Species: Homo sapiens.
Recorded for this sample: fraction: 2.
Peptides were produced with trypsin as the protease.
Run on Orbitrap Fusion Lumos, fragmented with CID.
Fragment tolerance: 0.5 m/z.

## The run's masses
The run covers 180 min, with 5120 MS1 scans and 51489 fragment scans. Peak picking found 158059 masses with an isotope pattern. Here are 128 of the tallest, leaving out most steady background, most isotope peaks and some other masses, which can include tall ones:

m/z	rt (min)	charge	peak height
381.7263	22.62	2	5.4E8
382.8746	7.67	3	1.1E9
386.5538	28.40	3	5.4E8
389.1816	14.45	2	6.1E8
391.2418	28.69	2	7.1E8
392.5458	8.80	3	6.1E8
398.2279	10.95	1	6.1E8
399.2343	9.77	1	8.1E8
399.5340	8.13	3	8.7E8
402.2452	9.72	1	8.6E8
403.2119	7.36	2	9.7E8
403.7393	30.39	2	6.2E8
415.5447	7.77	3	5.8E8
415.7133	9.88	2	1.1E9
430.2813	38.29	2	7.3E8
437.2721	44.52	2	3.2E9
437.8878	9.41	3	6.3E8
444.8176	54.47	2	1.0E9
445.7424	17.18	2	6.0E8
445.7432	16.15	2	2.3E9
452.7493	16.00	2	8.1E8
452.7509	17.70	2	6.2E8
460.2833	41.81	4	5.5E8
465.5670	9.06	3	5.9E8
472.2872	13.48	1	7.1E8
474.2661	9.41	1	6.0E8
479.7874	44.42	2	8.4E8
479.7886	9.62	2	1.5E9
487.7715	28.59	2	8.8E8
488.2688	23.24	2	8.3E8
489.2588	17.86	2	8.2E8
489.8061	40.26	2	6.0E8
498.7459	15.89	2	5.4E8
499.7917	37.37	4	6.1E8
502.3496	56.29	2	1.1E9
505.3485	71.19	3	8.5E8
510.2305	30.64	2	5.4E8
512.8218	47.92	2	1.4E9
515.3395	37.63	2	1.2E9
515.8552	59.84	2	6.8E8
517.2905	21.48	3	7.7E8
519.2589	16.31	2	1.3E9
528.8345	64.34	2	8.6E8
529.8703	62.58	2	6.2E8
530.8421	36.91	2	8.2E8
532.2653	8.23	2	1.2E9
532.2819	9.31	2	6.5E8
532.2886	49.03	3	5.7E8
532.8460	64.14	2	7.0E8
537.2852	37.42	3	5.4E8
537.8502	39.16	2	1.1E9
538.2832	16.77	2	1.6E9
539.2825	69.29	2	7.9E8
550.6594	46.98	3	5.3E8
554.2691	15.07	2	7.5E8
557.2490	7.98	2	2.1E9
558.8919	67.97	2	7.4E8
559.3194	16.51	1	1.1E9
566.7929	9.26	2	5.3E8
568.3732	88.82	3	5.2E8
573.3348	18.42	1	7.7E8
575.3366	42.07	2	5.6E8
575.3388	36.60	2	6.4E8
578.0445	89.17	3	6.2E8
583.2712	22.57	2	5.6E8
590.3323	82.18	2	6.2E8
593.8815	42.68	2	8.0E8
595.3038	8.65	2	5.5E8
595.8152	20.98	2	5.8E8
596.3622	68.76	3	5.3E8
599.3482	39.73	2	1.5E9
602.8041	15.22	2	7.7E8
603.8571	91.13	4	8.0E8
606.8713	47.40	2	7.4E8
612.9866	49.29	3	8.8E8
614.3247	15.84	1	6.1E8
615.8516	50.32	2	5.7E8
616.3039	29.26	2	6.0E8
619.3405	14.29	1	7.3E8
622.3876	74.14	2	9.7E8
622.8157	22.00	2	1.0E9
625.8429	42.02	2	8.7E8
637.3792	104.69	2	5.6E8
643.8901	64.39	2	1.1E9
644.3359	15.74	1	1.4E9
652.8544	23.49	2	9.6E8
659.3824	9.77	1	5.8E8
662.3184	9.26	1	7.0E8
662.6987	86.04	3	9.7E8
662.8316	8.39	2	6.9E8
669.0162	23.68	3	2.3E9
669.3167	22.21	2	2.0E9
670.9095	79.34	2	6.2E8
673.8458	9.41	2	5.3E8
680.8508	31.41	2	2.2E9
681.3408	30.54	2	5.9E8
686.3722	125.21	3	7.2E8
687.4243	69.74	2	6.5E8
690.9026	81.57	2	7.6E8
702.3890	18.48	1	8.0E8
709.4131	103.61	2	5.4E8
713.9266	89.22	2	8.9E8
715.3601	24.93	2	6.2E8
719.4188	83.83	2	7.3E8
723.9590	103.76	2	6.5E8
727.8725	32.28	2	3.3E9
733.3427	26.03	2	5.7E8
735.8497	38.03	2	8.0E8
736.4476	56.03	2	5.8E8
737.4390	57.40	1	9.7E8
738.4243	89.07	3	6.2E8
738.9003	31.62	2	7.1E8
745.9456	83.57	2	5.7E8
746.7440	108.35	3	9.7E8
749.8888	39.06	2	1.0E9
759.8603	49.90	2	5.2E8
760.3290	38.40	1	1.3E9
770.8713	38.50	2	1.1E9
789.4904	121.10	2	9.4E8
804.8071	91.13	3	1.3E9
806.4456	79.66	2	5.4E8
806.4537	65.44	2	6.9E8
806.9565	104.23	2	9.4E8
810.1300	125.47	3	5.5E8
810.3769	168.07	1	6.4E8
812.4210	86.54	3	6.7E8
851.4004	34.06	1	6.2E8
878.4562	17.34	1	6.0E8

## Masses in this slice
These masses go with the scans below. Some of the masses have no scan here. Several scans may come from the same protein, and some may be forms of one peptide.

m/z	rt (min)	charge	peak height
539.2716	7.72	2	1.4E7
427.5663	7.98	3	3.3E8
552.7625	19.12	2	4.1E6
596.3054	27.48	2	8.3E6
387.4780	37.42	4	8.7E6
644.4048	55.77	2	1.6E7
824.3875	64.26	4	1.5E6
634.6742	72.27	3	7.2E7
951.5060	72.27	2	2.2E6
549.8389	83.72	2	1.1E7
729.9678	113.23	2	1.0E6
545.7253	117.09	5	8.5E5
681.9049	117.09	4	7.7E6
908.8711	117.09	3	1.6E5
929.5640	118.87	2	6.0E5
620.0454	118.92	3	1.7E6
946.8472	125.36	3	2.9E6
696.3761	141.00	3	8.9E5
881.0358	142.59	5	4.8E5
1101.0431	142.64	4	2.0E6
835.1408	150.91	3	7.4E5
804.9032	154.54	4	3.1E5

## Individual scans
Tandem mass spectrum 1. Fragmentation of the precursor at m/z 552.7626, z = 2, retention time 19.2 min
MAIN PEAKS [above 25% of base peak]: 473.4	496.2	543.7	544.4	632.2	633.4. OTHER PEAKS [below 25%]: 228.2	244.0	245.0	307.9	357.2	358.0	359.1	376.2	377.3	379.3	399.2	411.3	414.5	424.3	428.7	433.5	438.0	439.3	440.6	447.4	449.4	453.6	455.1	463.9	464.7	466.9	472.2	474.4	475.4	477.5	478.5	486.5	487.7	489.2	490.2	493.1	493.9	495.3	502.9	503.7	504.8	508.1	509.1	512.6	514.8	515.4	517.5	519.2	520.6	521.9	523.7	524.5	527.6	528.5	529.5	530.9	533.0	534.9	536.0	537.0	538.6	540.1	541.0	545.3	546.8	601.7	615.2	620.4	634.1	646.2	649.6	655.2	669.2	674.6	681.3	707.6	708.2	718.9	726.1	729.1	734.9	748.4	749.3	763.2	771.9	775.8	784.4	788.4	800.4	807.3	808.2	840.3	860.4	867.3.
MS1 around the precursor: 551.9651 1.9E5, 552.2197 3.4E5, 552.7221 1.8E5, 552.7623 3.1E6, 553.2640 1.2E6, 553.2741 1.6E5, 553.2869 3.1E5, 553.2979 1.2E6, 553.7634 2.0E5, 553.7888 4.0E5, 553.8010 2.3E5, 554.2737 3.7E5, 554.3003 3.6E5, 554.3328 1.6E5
Interpretation: [Acetyl]-ANEDC[Carbamidomethyl]PK[TMT6plex]
Estimated confidence: 99%
Source protein: Actin-binding protein IPP (IPP, Q9Y573)
Peaks accounted for:
  228.2 b(2)
  357.2 b(3)
  358.0 b(3) iso1
  455.1 b(4)-NH3
  472.2 b(4)
  473.4 y(2)
  474.4 y(2) iso1
  496.2 y(6)++
  543.7 precursor-H2O++
  615.2 b(5)-NH3
  632.2 b(5)
  748.4 y(4)
  749.3 y(4) iso1
  860.4 y(5)-NH3

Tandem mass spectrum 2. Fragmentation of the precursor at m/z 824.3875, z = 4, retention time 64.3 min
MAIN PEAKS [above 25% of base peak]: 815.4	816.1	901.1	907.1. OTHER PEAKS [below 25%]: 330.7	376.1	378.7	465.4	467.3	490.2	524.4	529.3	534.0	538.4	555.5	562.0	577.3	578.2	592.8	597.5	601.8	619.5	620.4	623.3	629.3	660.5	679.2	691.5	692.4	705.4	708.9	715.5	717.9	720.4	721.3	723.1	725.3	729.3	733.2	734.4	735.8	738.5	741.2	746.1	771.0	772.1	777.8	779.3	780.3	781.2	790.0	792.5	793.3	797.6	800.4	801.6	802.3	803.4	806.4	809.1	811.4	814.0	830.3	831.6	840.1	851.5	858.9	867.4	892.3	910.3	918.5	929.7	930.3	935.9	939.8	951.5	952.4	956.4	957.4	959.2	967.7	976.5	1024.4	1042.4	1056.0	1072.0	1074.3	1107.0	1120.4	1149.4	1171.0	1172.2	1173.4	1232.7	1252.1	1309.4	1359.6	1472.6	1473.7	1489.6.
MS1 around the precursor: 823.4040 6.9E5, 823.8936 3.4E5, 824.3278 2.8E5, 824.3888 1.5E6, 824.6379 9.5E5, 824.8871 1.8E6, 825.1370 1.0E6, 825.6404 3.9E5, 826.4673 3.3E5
Interpretation: [TMT6plex]-ADMLC[Carbamidomethyl]NSQSNDILQHQGSNC[Carbamidomethyl]GGTSNK[TMT6plex]
Estimated confidence: 99%
Source protein: Gamma-taxilin (TXLNG, Q9NUQ3)
Peaks accounted for:
  534.0 y(8)++
  577.3 y(3)
  578.2 y(3) iso1
  660.5 b(4)
  738.5 y(12)++
  792.5 y(6)
  858.9 y(14)++
  1149.4 b(8)
  1172.2 b(19)++ or y(20)-H2O++
  1252.1 b(20)++
  1309.4 b(22)++ or y(22)-H2O++
  1359.6 b(23)++

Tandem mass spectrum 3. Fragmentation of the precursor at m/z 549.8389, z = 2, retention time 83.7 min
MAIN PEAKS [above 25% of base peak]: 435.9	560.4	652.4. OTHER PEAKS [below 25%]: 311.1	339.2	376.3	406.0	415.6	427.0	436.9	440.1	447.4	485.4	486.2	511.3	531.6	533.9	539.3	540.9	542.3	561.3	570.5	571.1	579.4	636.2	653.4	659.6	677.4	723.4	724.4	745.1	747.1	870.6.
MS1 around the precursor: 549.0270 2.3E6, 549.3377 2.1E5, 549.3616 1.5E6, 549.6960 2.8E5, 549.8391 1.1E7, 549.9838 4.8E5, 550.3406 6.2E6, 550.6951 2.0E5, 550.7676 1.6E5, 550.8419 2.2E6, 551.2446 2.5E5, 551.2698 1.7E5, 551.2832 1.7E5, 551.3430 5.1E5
Interpretation: [Acetyl]-SVPNVLAK[TMT6plex]
Estimated confidence: 99%
Source protein: Isoform 8 of Breast cancer anti-estrogen resistance protein 1 (BCAR1, P56945-8)
Peaks accounted for:
  376.3 y(1)
  435.9 y(6)++
  447.4 y(2)
  485.4 y(7)++
  539.3 b(5)
  540.9 precursor-H2O++
  560.4 y(3)
  561.3 y(3) iso1
  652.4 b(6)
  653.4 b(6) iso1
  723.4 b(7)
  724.4 b(7) iso1
  870.6 y(6)

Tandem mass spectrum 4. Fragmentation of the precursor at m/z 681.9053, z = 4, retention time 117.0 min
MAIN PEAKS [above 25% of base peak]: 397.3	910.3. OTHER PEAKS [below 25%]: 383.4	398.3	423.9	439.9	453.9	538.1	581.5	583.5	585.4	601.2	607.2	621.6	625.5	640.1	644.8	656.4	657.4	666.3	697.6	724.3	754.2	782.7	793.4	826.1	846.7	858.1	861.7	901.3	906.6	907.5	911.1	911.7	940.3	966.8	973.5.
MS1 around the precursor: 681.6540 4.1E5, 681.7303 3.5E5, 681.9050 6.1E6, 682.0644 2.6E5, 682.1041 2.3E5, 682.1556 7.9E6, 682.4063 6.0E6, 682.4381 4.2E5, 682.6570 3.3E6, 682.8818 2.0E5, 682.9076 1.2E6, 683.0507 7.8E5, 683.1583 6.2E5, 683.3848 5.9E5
Interpretation: [TMT6plex]-AGAVGAHLPASGLDIFGDLK[TMT6plex]K[TMT6plex]
Estimated confidence: 99%
Source protein: Signal peptidase complex catalytic subunit SEC11C (SEC11C, Q9BY50)
Peaks accounted for:
  397.3 b(7)++
  423.9 y(3)++
  453.9 b(8)++
  538.1 b(10)++
  607.2 y(13)+++
  640.1 y(7)++
  656.4 b(6)
  657.4 b(6) iso1
  697.6 y(8)++
  782.7 y(10)++
  793.4 b(7)
  826.1 y(11)++
  861.7 y(12)++
  906.6 b(8)
  907.5 b(8) iso1
  910.3 y(13)++
  940.3 b(18)++
  966.8 y(14)++

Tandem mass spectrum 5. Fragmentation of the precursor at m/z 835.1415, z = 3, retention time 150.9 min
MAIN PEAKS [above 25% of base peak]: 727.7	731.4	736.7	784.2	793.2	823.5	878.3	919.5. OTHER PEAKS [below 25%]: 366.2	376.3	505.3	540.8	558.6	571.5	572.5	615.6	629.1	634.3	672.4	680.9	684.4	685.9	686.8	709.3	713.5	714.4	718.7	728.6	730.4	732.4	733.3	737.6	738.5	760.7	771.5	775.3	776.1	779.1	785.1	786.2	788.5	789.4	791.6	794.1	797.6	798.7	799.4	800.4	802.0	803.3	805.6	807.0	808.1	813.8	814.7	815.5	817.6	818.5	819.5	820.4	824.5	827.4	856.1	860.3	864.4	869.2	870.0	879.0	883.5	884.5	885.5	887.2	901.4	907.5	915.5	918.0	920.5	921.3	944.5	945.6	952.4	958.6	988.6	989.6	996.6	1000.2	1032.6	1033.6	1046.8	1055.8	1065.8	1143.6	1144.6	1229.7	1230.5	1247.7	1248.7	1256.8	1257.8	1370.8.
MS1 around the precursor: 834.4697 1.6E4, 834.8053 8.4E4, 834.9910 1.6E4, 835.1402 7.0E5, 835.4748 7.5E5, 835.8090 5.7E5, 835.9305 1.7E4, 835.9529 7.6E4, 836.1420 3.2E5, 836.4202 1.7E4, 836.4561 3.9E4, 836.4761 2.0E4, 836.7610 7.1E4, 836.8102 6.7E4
Interpretation: [TMT6plex]-EVLLLM[Oxidation]QALNTLSTPEEK[TMT6plex]
Estimated confidence: 99%
Source protein: Gamma-taxilin (TXLNG, Q9NUQ3) (or a close relative)
Peaks accounted for:
  376.3 y(1)
  505.3 y(2)
  572.5 b(8)++
  629.1 b(9)++
  634.3 y(3)
  680.9 y(10)++
  684.4 b(4)
  727.7 b(11)-H2O++
  731.4 y(4)
  732.4 y(4) iso1
  736.7 b(11)++
  784.2 b(12)-H2O++
  793.2 b(12)++
  797.6 b(5)
  878.3 b(14)-H2O++
  887.2 b(14)++
  919.5 y(6)
  920.5 y(6) iso1
  1032.6 y(7)
  1033.6 y(7) iso1
  1143.6 b(8)
  1144.6 b(8) iso1
  1247.7 y(9)
  1248.7 y(9) iso1
  1256.8 b(9)
  1257.8 b(9) iso1
  1370.8 b(10)

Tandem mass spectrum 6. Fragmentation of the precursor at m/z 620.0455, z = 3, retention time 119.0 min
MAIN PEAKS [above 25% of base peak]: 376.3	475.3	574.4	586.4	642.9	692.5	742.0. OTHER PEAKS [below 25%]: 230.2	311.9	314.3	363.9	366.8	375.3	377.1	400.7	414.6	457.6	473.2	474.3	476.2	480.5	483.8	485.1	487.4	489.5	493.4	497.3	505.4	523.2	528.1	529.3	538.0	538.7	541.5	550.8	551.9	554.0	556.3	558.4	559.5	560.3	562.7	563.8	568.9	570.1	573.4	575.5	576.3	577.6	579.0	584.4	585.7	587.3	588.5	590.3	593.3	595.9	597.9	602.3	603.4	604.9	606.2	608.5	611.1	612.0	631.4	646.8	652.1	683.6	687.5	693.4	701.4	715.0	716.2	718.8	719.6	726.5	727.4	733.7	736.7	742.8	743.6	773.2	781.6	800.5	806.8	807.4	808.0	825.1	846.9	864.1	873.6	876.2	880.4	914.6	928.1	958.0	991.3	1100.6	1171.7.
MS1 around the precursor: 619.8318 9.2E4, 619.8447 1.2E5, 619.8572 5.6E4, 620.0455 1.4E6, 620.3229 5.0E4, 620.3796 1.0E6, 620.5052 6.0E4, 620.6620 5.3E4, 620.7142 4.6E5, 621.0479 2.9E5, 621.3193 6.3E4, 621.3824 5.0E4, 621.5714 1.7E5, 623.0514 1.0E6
Interpretation: [TMT6plex]-VMQVLNADAIVVK[TMT6plex]
Estimated confidence: 99%
Source protein: Staphylococcal nuclease domain-containing protein 1 (SND1, Q7KZF4)
Peaks accounted for:
  376.3 y(1)
  377.1 y(1) iso1
  475.3 y(2)
  476.2 y(2) iso1
  493.4 b(7)++
  550.8 b(8)++
  574.4 y(3)
  575.5 y(3) iso1
  586.4 y(9)++ or b(9)++
  588.5 b(3)
  642.9 b(10)++
  687.5 y(4)
  692.5 b(11)++
  742.0 b(12)++
  800.5 b(5)

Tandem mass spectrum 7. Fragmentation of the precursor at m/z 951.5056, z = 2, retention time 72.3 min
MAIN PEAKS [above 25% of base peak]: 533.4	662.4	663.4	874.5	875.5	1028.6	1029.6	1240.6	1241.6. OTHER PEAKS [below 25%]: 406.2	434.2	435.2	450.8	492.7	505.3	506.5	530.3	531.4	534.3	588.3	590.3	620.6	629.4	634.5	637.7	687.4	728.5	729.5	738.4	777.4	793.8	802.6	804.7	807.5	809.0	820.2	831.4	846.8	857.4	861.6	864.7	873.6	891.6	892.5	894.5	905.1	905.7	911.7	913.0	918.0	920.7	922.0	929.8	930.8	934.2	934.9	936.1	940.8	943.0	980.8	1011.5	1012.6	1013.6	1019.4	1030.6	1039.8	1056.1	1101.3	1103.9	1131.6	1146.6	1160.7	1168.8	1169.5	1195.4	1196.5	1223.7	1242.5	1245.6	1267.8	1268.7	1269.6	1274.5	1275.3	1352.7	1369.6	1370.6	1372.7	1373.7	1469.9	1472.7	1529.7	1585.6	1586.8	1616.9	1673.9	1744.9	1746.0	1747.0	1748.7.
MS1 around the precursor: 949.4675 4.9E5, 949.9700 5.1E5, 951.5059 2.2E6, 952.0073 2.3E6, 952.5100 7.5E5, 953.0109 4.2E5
Interpretation: [TMT6plex]-GFVEPDHYVVVGAQR
Estimated confidence: 99%
Source protein: Transferrin receptor protein 1 (TFRC, P02786)
Peaks accounted for:
  406.2 a(2)
  434.2 b(2)
  435.2 b(2) iso1
  505.3 a(3)
  530.3 y(5)
  533.4 b(3)
  629.4 y(6)
  634.5 a(4)
  662.4 b(4)
  663.4 b(4) iso1
  728.5 y(7)
  874.5 b(6)
  891.6 y(8)
  1011.5 b(7)
  1028.6 y(9)
  1223.7 y(11)-NH3
  1240.6 y(11)
  1245.6 a(9)
  1352.7 y(12)-NH3
  1369.6 y(12)
  1372.7 b(10)

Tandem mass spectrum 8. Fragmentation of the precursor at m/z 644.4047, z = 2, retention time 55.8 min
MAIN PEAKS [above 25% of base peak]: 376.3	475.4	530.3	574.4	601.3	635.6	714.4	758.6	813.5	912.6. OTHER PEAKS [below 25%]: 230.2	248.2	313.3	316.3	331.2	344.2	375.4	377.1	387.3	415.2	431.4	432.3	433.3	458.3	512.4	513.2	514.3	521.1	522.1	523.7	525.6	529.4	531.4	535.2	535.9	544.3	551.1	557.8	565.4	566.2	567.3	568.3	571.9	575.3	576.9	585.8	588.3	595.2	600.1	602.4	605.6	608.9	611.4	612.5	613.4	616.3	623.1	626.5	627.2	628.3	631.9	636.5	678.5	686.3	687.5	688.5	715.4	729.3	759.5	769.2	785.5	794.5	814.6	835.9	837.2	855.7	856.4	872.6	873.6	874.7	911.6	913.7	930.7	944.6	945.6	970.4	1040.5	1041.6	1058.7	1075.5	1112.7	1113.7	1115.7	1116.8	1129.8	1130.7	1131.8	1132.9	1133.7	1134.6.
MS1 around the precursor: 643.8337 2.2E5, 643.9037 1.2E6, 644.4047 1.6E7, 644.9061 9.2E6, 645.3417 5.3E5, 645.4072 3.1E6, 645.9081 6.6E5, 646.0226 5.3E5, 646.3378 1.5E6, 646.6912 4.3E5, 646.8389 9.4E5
Compared with scan 6, the neutral mass is about 570.32 Da lighter. Recurring here: that scan's y(1), y(2), y(3) and y(4).
Interpretation: [TMT6plex]-NADAIVVK[TMT6plex]
Estimated confidence: 99%
Source protein: Staphylococcal nuclease domain-containing protein 1 (SND1, Q7KZF4)
Peaks accounted for:
  316.3 a(1)
  344.2 b(1)
  376.3 y(1)
  387.3 a(2)
  415.2 b(2)
  475.4 y(2)
  530.3 b(3)
  531.4 b(3) iso1
  574.4 y(3)
  575.3 y(3) iso1
  601.3 b(4)
  602.4 b(4) iso1
  635.6 precursor-H2O++
  686.3 a(5)
  687.5 y(4)
  688.5 y(4) iso1
  714.4 b(5)
  715.4 b(5) iso1
  758.6 y(5)
  759.5 y(5) iso1
  785.5 a(6)
  813.5 b(6)
  814.6 b(6) iso1
  855.7 y(6)-H2O
  873.6 y(6)
  874.7 y(6) iso1
  912.6 b(7)
  913.7 b(7) iso1
  944.6 y(7)
  945.6 y(7) iso1

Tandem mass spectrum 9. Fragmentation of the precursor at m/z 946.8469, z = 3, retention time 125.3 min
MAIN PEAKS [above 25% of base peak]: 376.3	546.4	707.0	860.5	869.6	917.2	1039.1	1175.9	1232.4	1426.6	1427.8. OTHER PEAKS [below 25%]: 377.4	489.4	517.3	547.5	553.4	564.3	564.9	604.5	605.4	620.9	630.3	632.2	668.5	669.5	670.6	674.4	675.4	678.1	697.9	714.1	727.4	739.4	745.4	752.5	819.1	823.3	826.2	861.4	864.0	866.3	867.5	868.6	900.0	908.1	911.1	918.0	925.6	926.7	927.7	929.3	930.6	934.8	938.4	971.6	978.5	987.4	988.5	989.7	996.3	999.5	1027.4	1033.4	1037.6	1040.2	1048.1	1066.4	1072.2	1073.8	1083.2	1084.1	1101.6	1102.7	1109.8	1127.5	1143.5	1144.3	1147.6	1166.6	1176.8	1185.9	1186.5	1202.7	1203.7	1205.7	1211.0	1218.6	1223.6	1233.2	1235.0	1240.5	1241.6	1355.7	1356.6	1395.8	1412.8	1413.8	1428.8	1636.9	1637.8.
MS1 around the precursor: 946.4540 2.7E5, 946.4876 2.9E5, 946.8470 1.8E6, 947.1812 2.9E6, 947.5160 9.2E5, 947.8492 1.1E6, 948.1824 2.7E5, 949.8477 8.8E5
Interpretation: [TMT6plex]-TWSPPAEELDAPLTLQDAQGLK[TMT6plex]
Estimated confidence: 99%
Source protein: Fanconi anemia group G protein (FANCG, O15287)
Peaks accounted for:
  376.3 y(1)
  377.4 y(1) iso1
  489.4 y(2)
  517.3 b(2)
  546.4 y(3)
  547.5 y(3) iso1
  604.5 b(3)
  605.4 b(3) iso1
  674.4 y(4)
  675.4 y(4) iso1
  707.0 y(11)++
  714.1 b(11)++
  745.4 y(5)
  819.1 b(13)++
  860.5 y(6)
  861.4 y(6) iso1
  869.6 b(14)++ or b(6)
  917.2 b(15)-H2O++
  971.6 y(7)-NH3
  988.5 y(7)
  989.7 y(7) iso1
  1083.2 b(18)++
  1101.6 y(8)
  1102.7 y(8) iso1
  1127.5 b(8)
  1175.9 b(20)++
  1202.7 y(9)
  1203.7 y(9) iso1
  1232.4 b(21)++
  1240.5 b(9)
  1241.6 b(9) iso1
  1355.7 b(10)
  1356.6 b(10) iso1
  1412.8 y(11)
  1413.8 y(11) iso1
  1426.6 b(11)
  1427.8 b(11) iso1
  1636.9 b(13)
  1637.8 b(13) iso1

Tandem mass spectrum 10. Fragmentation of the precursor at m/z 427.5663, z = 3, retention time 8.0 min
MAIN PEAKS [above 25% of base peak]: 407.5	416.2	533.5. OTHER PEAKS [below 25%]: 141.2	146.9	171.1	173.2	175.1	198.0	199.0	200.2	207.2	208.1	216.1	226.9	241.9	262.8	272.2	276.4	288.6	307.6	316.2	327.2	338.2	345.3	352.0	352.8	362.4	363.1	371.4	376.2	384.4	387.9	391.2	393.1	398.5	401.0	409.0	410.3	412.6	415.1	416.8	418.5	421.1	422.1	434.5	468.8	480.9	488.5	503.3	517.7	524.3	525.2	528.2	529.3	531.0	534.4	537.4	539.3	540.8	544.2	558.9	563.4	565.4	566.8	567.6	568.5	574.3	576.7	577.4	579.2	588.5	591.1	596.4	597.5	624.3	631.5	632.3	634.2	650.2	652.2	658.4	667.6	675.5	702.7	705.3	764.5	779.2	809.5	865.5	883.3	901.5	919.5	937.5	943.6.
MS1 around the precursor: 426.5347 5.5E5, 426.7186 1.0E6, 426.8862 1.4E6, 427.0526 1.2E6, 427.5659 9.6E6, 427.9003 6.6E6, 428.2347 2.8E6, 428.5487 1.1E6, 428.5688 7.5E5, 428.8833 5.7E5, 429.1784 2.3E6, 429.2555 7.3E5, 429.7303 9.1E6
Interpretation: unidentified

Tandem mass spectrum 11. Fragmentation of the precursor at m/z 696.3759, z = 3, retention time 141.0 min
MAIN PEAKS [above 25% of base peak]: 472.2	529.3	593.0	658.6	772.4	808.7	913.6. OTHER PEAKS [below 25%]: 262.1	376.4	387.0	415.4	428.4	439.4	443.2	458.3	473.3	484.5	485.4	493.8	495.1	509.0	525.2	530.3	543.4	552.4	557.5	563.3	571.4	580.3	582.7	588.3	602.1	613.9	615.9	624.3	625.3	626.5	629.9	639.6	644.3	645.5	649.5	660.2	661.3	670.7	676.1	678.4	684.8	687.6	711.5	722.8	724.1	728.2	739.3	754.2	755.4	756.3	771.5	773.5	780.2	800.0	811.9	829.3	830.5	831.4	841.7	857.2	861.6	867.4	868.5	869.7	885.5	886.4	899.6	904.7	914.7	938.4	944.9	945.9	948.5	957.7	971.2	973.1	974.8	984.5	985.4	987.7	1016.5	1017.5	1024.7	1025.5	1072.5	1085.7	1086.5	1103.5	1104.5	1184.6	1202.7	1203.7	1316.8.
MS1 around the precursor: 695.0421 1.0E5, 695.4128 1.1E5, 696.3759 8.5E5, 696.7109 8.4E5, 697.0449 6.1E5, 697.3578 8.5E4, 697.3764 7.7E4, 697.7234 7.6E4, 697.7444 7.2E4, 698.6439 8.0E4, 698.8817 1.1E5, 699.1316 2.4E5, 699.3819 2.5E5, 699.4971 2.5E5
Interpretation: [TMT6plex]-EVLQMWSVLQDGPISR
Estimated confidence: 99%
Source protein: KICSTOR complex protein kaptin (KPTN, Q9Y664)
Peaks accounted for:
  262.1 y(2)
  443.2 y(8)++
  458.3 b(2)
  472.2 y(4)
  473.3 y(4) iso1
  529.3 y(5)
  530.3 y(5) iso1
  543.4 a(3)
  552.4 b(7)++
  571.4 b(3)
  593.0 b(8)-H2O++
  602.1 b(8)++
  644.3 y(6)
  645.5 y(6) iso1
  658.6 b(9)++
  755.4 y(7)-NH3
  756.3 y(7)-NH3 iso1
  772.4 y(7)
  773.5 y(7) iso1
  780.2 b(11)++
  808.7 b(12)++
  830.5 b(5)
  885.5 y(8)
  886.4 y(8) iso1
  913.6 b(14)++
  984.5 y(9)
  985.4 y(9) iso1
  1016.5 b(6)
  1017.5 b(6) iso1
  1086.5 b(7)-NH3
  1103.5 b(7)
  1184.6 b(8)-H2O
  1202.7 b(8)
  1203.7 b(8) iso1

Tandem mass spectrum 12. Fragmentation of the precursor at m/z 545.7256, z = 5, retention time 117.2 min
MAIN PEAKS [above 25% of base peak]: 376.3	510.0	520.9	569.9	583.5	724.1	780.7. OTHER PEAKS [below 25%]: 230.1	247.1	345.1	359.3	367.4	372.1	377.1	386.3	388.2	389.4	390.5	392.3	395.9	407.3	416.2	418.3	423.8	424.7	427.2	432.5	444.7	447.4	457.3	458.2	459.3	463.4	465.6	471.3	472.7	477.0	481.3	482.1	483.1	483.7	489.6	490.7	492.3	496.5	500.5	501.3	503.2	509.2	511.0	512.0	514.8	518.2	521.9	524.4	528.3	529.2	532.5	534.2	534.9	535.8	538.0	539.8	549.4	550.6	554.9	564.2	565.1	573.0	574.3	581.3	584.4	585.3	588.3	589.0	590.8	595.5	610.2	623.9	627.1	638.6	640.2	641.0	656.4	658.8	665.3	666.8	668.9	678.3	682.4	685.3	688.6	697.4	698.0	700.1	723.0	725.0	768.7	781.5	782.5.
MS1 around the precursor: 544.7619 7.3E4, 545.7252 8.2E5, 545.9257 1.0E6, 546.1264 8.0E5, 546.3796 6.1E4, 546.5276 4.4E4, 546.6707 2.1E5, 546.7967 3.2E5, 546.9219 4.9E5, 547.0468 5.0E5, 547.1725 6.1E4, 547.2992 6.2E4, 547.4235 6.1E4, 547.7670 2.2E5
Interpretation: [TMT6plex]-AGAVGAHLPASGLDIFGDLK[TMT6plex]K[TMT6plex]
Estimated confidence: 99%
Source protein: Signal peptidase complex catalytic subunit SEC11C (SEC11C, Q9BY50)
Peaks accounted for:
  376.3 y(1)
  481.3 y(4)++
  510.0 y(5)++
  528.3 b(4)
  529.2 b(4) iso1
  583.5 y(6)++
  610.2 b(12)++
  724.1 b(14)++
  780.7 b(15)++

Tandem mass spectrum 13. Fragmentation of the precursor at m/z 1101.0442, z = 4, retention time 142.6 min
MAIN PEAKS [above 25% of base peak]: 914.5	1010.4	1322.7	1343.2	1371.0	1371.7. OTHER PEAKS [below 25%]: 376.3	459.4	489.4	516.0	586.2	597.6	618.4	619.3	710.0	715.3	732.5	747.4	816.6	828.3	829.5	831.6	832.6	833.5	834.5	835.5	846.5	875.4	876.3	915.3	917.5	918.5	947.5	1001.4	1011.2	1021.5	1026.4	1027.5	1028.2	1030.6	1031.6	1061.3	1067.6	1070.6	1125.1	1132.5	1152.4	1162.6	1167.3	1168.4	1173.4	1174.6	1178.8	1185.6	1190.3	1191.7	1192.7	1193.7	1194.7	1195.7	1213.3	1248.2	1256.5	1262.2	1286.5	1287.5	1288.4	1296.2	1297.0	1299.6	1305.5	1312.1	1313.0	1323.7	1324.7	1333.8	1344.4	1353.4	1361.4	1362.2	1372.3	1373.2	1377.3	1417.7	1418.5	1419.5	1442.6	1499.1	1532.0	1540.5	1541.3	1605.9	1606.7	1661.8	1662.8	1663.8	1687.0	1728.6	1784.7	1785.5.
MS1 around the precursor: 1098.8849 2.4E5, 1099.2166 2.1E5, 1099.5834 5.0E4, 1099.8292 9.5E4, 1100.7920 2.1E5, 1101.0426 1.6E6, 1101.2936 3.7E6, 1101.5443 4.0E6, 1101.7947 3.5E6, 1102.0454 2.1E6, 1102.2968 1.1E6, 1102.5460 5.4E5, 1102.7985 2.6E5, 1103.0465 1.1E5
Interpretation: [TMT6plex]-FEIINAIYEPTEEEC[Carbamidomethyl]EWK[TMT6plex]PDEEDEISEELK[TMT6plex]
Estimated confidence: 99%
Source protein: Nucleosome assembly protein 1-like 1 (NAP1L1, P55209)
Peaks accounted for:
  376.3 y(1)
  489.4 y(2)
  516.0 b(7)++
  618.4 y(3)
  732.5 b(4)
  747.4 y(4)
  831.6 y(12)++
  834.5 y(5)
  835.5 y(5) iso1
  846.5 b(5)
  917.5 b(6)
  918.5 b(6) iso1
  947.5 y(6)
  1010.4 y(13)++
  1027.5 y(21)+++
  1030.6 b(7)
  1031.6 b(7) iso1
  1191.7 y(8)
  1193.7 b(8)
  1194.7 b(8) iso1
  1312.1 y(17)++
  1322.7 b(9)
  1323.7 b(9) iso1
  1371.0 b(18)++
  1540.5 y(21)++
  1541.3 b(21)++
  1605.9 b(22)++
  1661.8 y(12)
  1662.8 y(12) iso1

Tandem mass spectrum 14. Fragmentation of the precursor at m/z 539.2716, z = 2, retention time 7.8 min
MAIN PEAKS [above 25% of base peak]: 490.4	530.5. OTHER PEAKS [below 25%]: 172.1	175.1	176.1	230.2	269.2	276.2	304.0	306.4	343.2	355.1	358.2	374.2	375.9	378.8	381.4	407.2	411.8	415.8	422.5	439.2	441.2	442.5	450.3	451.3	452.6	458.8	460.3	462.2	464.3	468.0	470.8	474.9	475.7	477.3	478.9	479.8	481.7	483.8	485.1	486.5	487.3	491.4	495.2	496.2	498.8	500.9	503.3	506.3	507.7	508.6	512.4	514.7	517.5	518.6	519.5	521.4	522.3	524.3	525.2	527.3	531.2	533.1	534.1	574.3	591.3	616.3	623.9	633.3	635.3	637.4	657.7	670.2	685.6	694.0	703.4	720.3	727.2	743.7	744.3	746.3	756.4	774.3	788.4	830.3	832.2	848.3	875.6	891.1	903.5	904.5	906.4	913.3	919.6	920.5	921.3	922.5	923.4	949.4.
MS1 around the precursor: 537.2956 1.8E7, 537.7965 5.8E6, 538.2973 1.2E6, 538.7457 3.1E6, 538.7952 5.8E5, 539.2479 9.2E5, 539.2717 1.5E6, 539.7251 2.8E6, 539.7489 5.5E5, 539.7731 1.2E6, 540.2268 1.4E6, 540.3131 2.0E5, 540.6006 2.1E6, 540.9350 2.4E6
Interpretation: [TMT6plex]-QEESAER
Estimated confidence: 98%
Source protein: Selenocysteine-specific elongation factor (EEFSEC, P57772)
Peaks accounted for:
  175.1 y(1)
  462.2 y(4)
  487.3 b(2)
  530.5 precursor-H2O++
  591.3 y(5)
  616.3 b(3)
  703.4 b(4)
  720.3 y(6)
  903.5 b(6)
  904.5 b(6) iso1

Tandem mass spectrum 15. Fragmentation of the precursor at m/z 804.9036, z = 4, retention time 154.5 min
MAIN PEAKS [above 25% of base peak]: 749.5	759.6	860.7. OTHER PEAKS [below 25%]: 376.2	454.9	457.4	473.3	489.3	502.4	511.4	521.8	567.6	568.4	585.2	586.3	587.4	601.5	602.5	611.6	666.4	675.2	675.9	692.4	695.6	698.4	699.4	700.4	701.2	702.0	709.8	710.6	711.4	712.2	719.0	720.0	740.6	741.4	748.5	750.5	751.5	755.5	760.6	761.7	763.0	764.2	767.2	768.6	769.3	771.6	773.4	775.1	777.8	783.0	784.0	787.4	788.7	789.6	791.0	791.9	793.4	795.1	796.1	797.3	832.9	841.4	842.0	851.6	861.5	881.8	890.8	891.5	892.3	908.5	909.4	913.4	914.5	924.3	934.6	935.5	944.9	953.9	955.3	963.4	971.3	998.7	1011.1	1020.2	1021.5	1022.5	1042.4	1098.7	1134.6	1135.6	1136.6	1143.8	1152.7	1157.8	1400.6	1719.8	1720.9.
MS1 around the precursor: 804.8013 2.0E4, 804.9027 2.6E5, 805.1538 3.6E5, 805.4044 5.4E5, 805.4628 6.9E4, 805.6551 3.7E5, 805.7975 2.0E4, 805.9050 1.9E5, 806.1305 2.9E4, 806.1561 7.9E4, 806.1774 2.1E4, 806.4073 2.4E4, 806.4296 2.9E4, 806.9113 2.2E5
Interpretation: [TMT6plex]-ISMMDTLLSQSVALPPC[Carbamidomethyl]TEPNFQGLTH
Estimated confidence: 99%
Source protein: Uncharacterized protein C1orf50 (C1orf50, Q9BV19)
Peaks accounted for:
  457.4 y(8)++
  692.4 b(4)
  719.0 b(11)++
  749.5 y(13)++
  759.6 b(12)-H2O++
  841.4 y(15)++
  860.7 b(14)++
  890.8 y(16)++
  913.4 y(8)
  914.5 y(8) iso1
  934.6 y(17)++
  998.7 y(18)++
  1021.5 b(7)
  1022.5 b(7) iso1
  1042.4 y(9)
  1134.6 b(8)
  1135.6 b(8) iso1
  1152.7 b(19)++
  1719.8 b(14)
  1720.9 b(14) iso1

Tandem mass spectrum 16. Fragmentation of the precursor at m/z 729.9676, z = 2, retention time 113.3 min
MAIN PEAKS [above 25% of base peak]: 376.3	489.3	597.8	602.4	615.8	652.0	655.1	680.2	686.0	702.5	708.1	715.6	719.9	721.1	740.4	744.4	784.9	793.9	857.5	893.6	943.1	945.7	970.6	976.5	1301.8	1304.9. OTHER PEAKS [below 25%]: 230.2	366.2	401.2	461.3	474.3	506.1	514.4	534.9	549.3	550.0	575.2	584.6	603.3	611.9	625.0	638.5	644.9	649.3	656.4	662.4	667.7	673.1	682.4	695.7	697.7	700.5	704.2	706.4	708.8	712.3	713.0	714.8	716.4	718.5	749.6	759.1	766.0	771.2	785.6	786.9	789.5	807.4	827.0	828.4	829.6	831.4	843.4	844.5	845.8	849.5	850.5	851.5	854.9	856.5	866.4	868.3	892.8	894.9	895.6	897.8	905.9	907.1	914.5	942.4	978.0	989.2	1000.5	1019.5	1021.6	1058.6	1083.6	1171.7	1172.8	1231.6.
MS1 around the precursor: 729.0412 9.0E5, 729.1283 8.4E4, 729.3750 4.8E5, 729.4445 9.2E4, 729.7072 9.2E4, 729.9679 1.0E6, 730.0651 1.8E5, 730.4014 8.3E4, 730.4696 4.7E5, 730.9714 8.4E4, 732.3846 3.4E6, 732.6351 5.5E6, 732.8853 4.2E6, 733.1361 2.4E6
Interpretation: [TMT6plex]-GNITELLLK[TMT6plex]
Estimated confidence: 99%
Source protein: Staphylococcal nuclease domain-containing protein 1 (SND1, Q7KZF4)
Peaks accounted for:
  376.3 y(1)
  401.2 b(2)
  489.3 y(2)
  514.4 b(3)
  602.4 y(3)
  603.3 y(3) iso1
  715.6 y(4)
  716.4 y(4) iso1
  744.4 b(5)
  844.5 y(5)
  857.5 b(6)
  945.7 y(6)
  970.6 b(7)
  1058.6 y(7)
  1172.8 y(8)

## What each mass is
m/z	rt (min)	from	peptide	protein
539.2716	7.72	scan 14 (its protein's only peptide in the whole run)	[TMT6plex]-QEESAER	EEFSEC (rests on one peptide)
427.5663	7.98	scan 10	unassigned	-
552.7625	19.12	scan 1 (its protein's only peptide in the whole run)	[Acetyl]-ANEDC[Carbamidomethyl]PK[TMT6plex]	IPP (rests on one peptide)
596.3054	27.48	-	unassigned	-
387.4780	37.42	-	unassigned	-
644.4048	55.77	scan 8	[TMT6plex]-NADAIVVK[TMT6plex]	SND1
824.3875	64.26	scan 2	[TMT6plex]-ADMLC[Carbamidomethyl]NSQSNDILQHQGSNC[Carbamidomethyl]GGTSNK[TMT6plex]	TXLNG
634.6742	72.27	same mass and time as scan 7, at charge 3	[TMT6plex]-GFVEPDHYVVVGAQR	TFRC
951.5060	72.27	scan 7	[TMT6plex]-GFVEPDHYVVVGAQR	TFRC
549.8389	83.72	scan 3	[Acetyl]-SVPNVLAK[TMT6plex]	BCAR1
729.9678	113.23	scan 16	[TMT6plex]-GNITELLLK[TMT6plex]	SND1
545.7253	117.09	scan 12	[TMT6plex]-AGAVGAHLPASGLDIFGDLK[TMT6plex]K[TMT6plex]	SEC11C
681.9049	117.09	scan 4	[TMT6plex]-AGAVGAHLPASGLDIFGDLK[TMT6plex]K[TMT6plex]	SEC11C
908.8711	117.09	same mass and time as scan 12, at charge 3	[TMT6plex]-AGAVGAHLPASGLDIFGDLK[TMT6plex]K[TMT6plex]	SEC11C
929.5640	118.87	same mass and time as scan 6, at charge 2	[TMT6plex]-VMQVLNADAIVVK[TMT6plex]	SND1
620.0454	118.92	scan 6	[TMT6plex]-VMQVLNADAIVVK[TMT6plex]	SND1
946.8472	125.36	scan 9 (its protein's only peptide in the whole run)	[TMT6plex]-TWSPPAEELDAPLTLQDAQGLK[TMT6plex]	FANCG (rests on one peptide)
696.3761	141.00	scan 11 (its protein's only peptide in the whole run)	[TMT6plex]-EVLQMWSVLQDGPISR	KPTN (rests on one peptide)
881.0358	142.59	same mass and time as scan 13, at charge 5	[TMT6plex]-FEIINAIYEPTEEEC[Carbamidomethyl]EWK[TMT6plex]PDEEDEISEELK[TMT6plex]	NAP1L1
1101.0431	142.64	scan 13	[TMT6plex]-FEIINAIYEPTEEEC[Carbamidomethyl]EWK[TMT6plex]PDEEDEISEELK[TMT6plex]	NAP1L1
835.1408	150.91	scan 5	[TMT6plex]-EVLLLM[Oxidation]QALNTLSTPEEK[TMT6plex]	TXLNG (or a close relative)
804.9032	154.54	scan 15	[TMT6plex]-ISMMDTLLSQSVALPPC[Carbamidomethyl]TEPNFQGLTH	C1orf50

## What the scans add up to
- Scans 2 and 5: 2 peptides of Gamma-taxilin (TXLNG, Q9NUQ3). These scans cover residues 52-77 and 138-155 of its 528 residues. 1 of the peptides could also come from a close relative.
- Scans 6, 8 and 16: 3 peptides of Staphylococcal nuclease domain-containing protein 1 (SND1, Q7KZF4). These scans cover residues 282-290 and 347-359 of its 910 residues.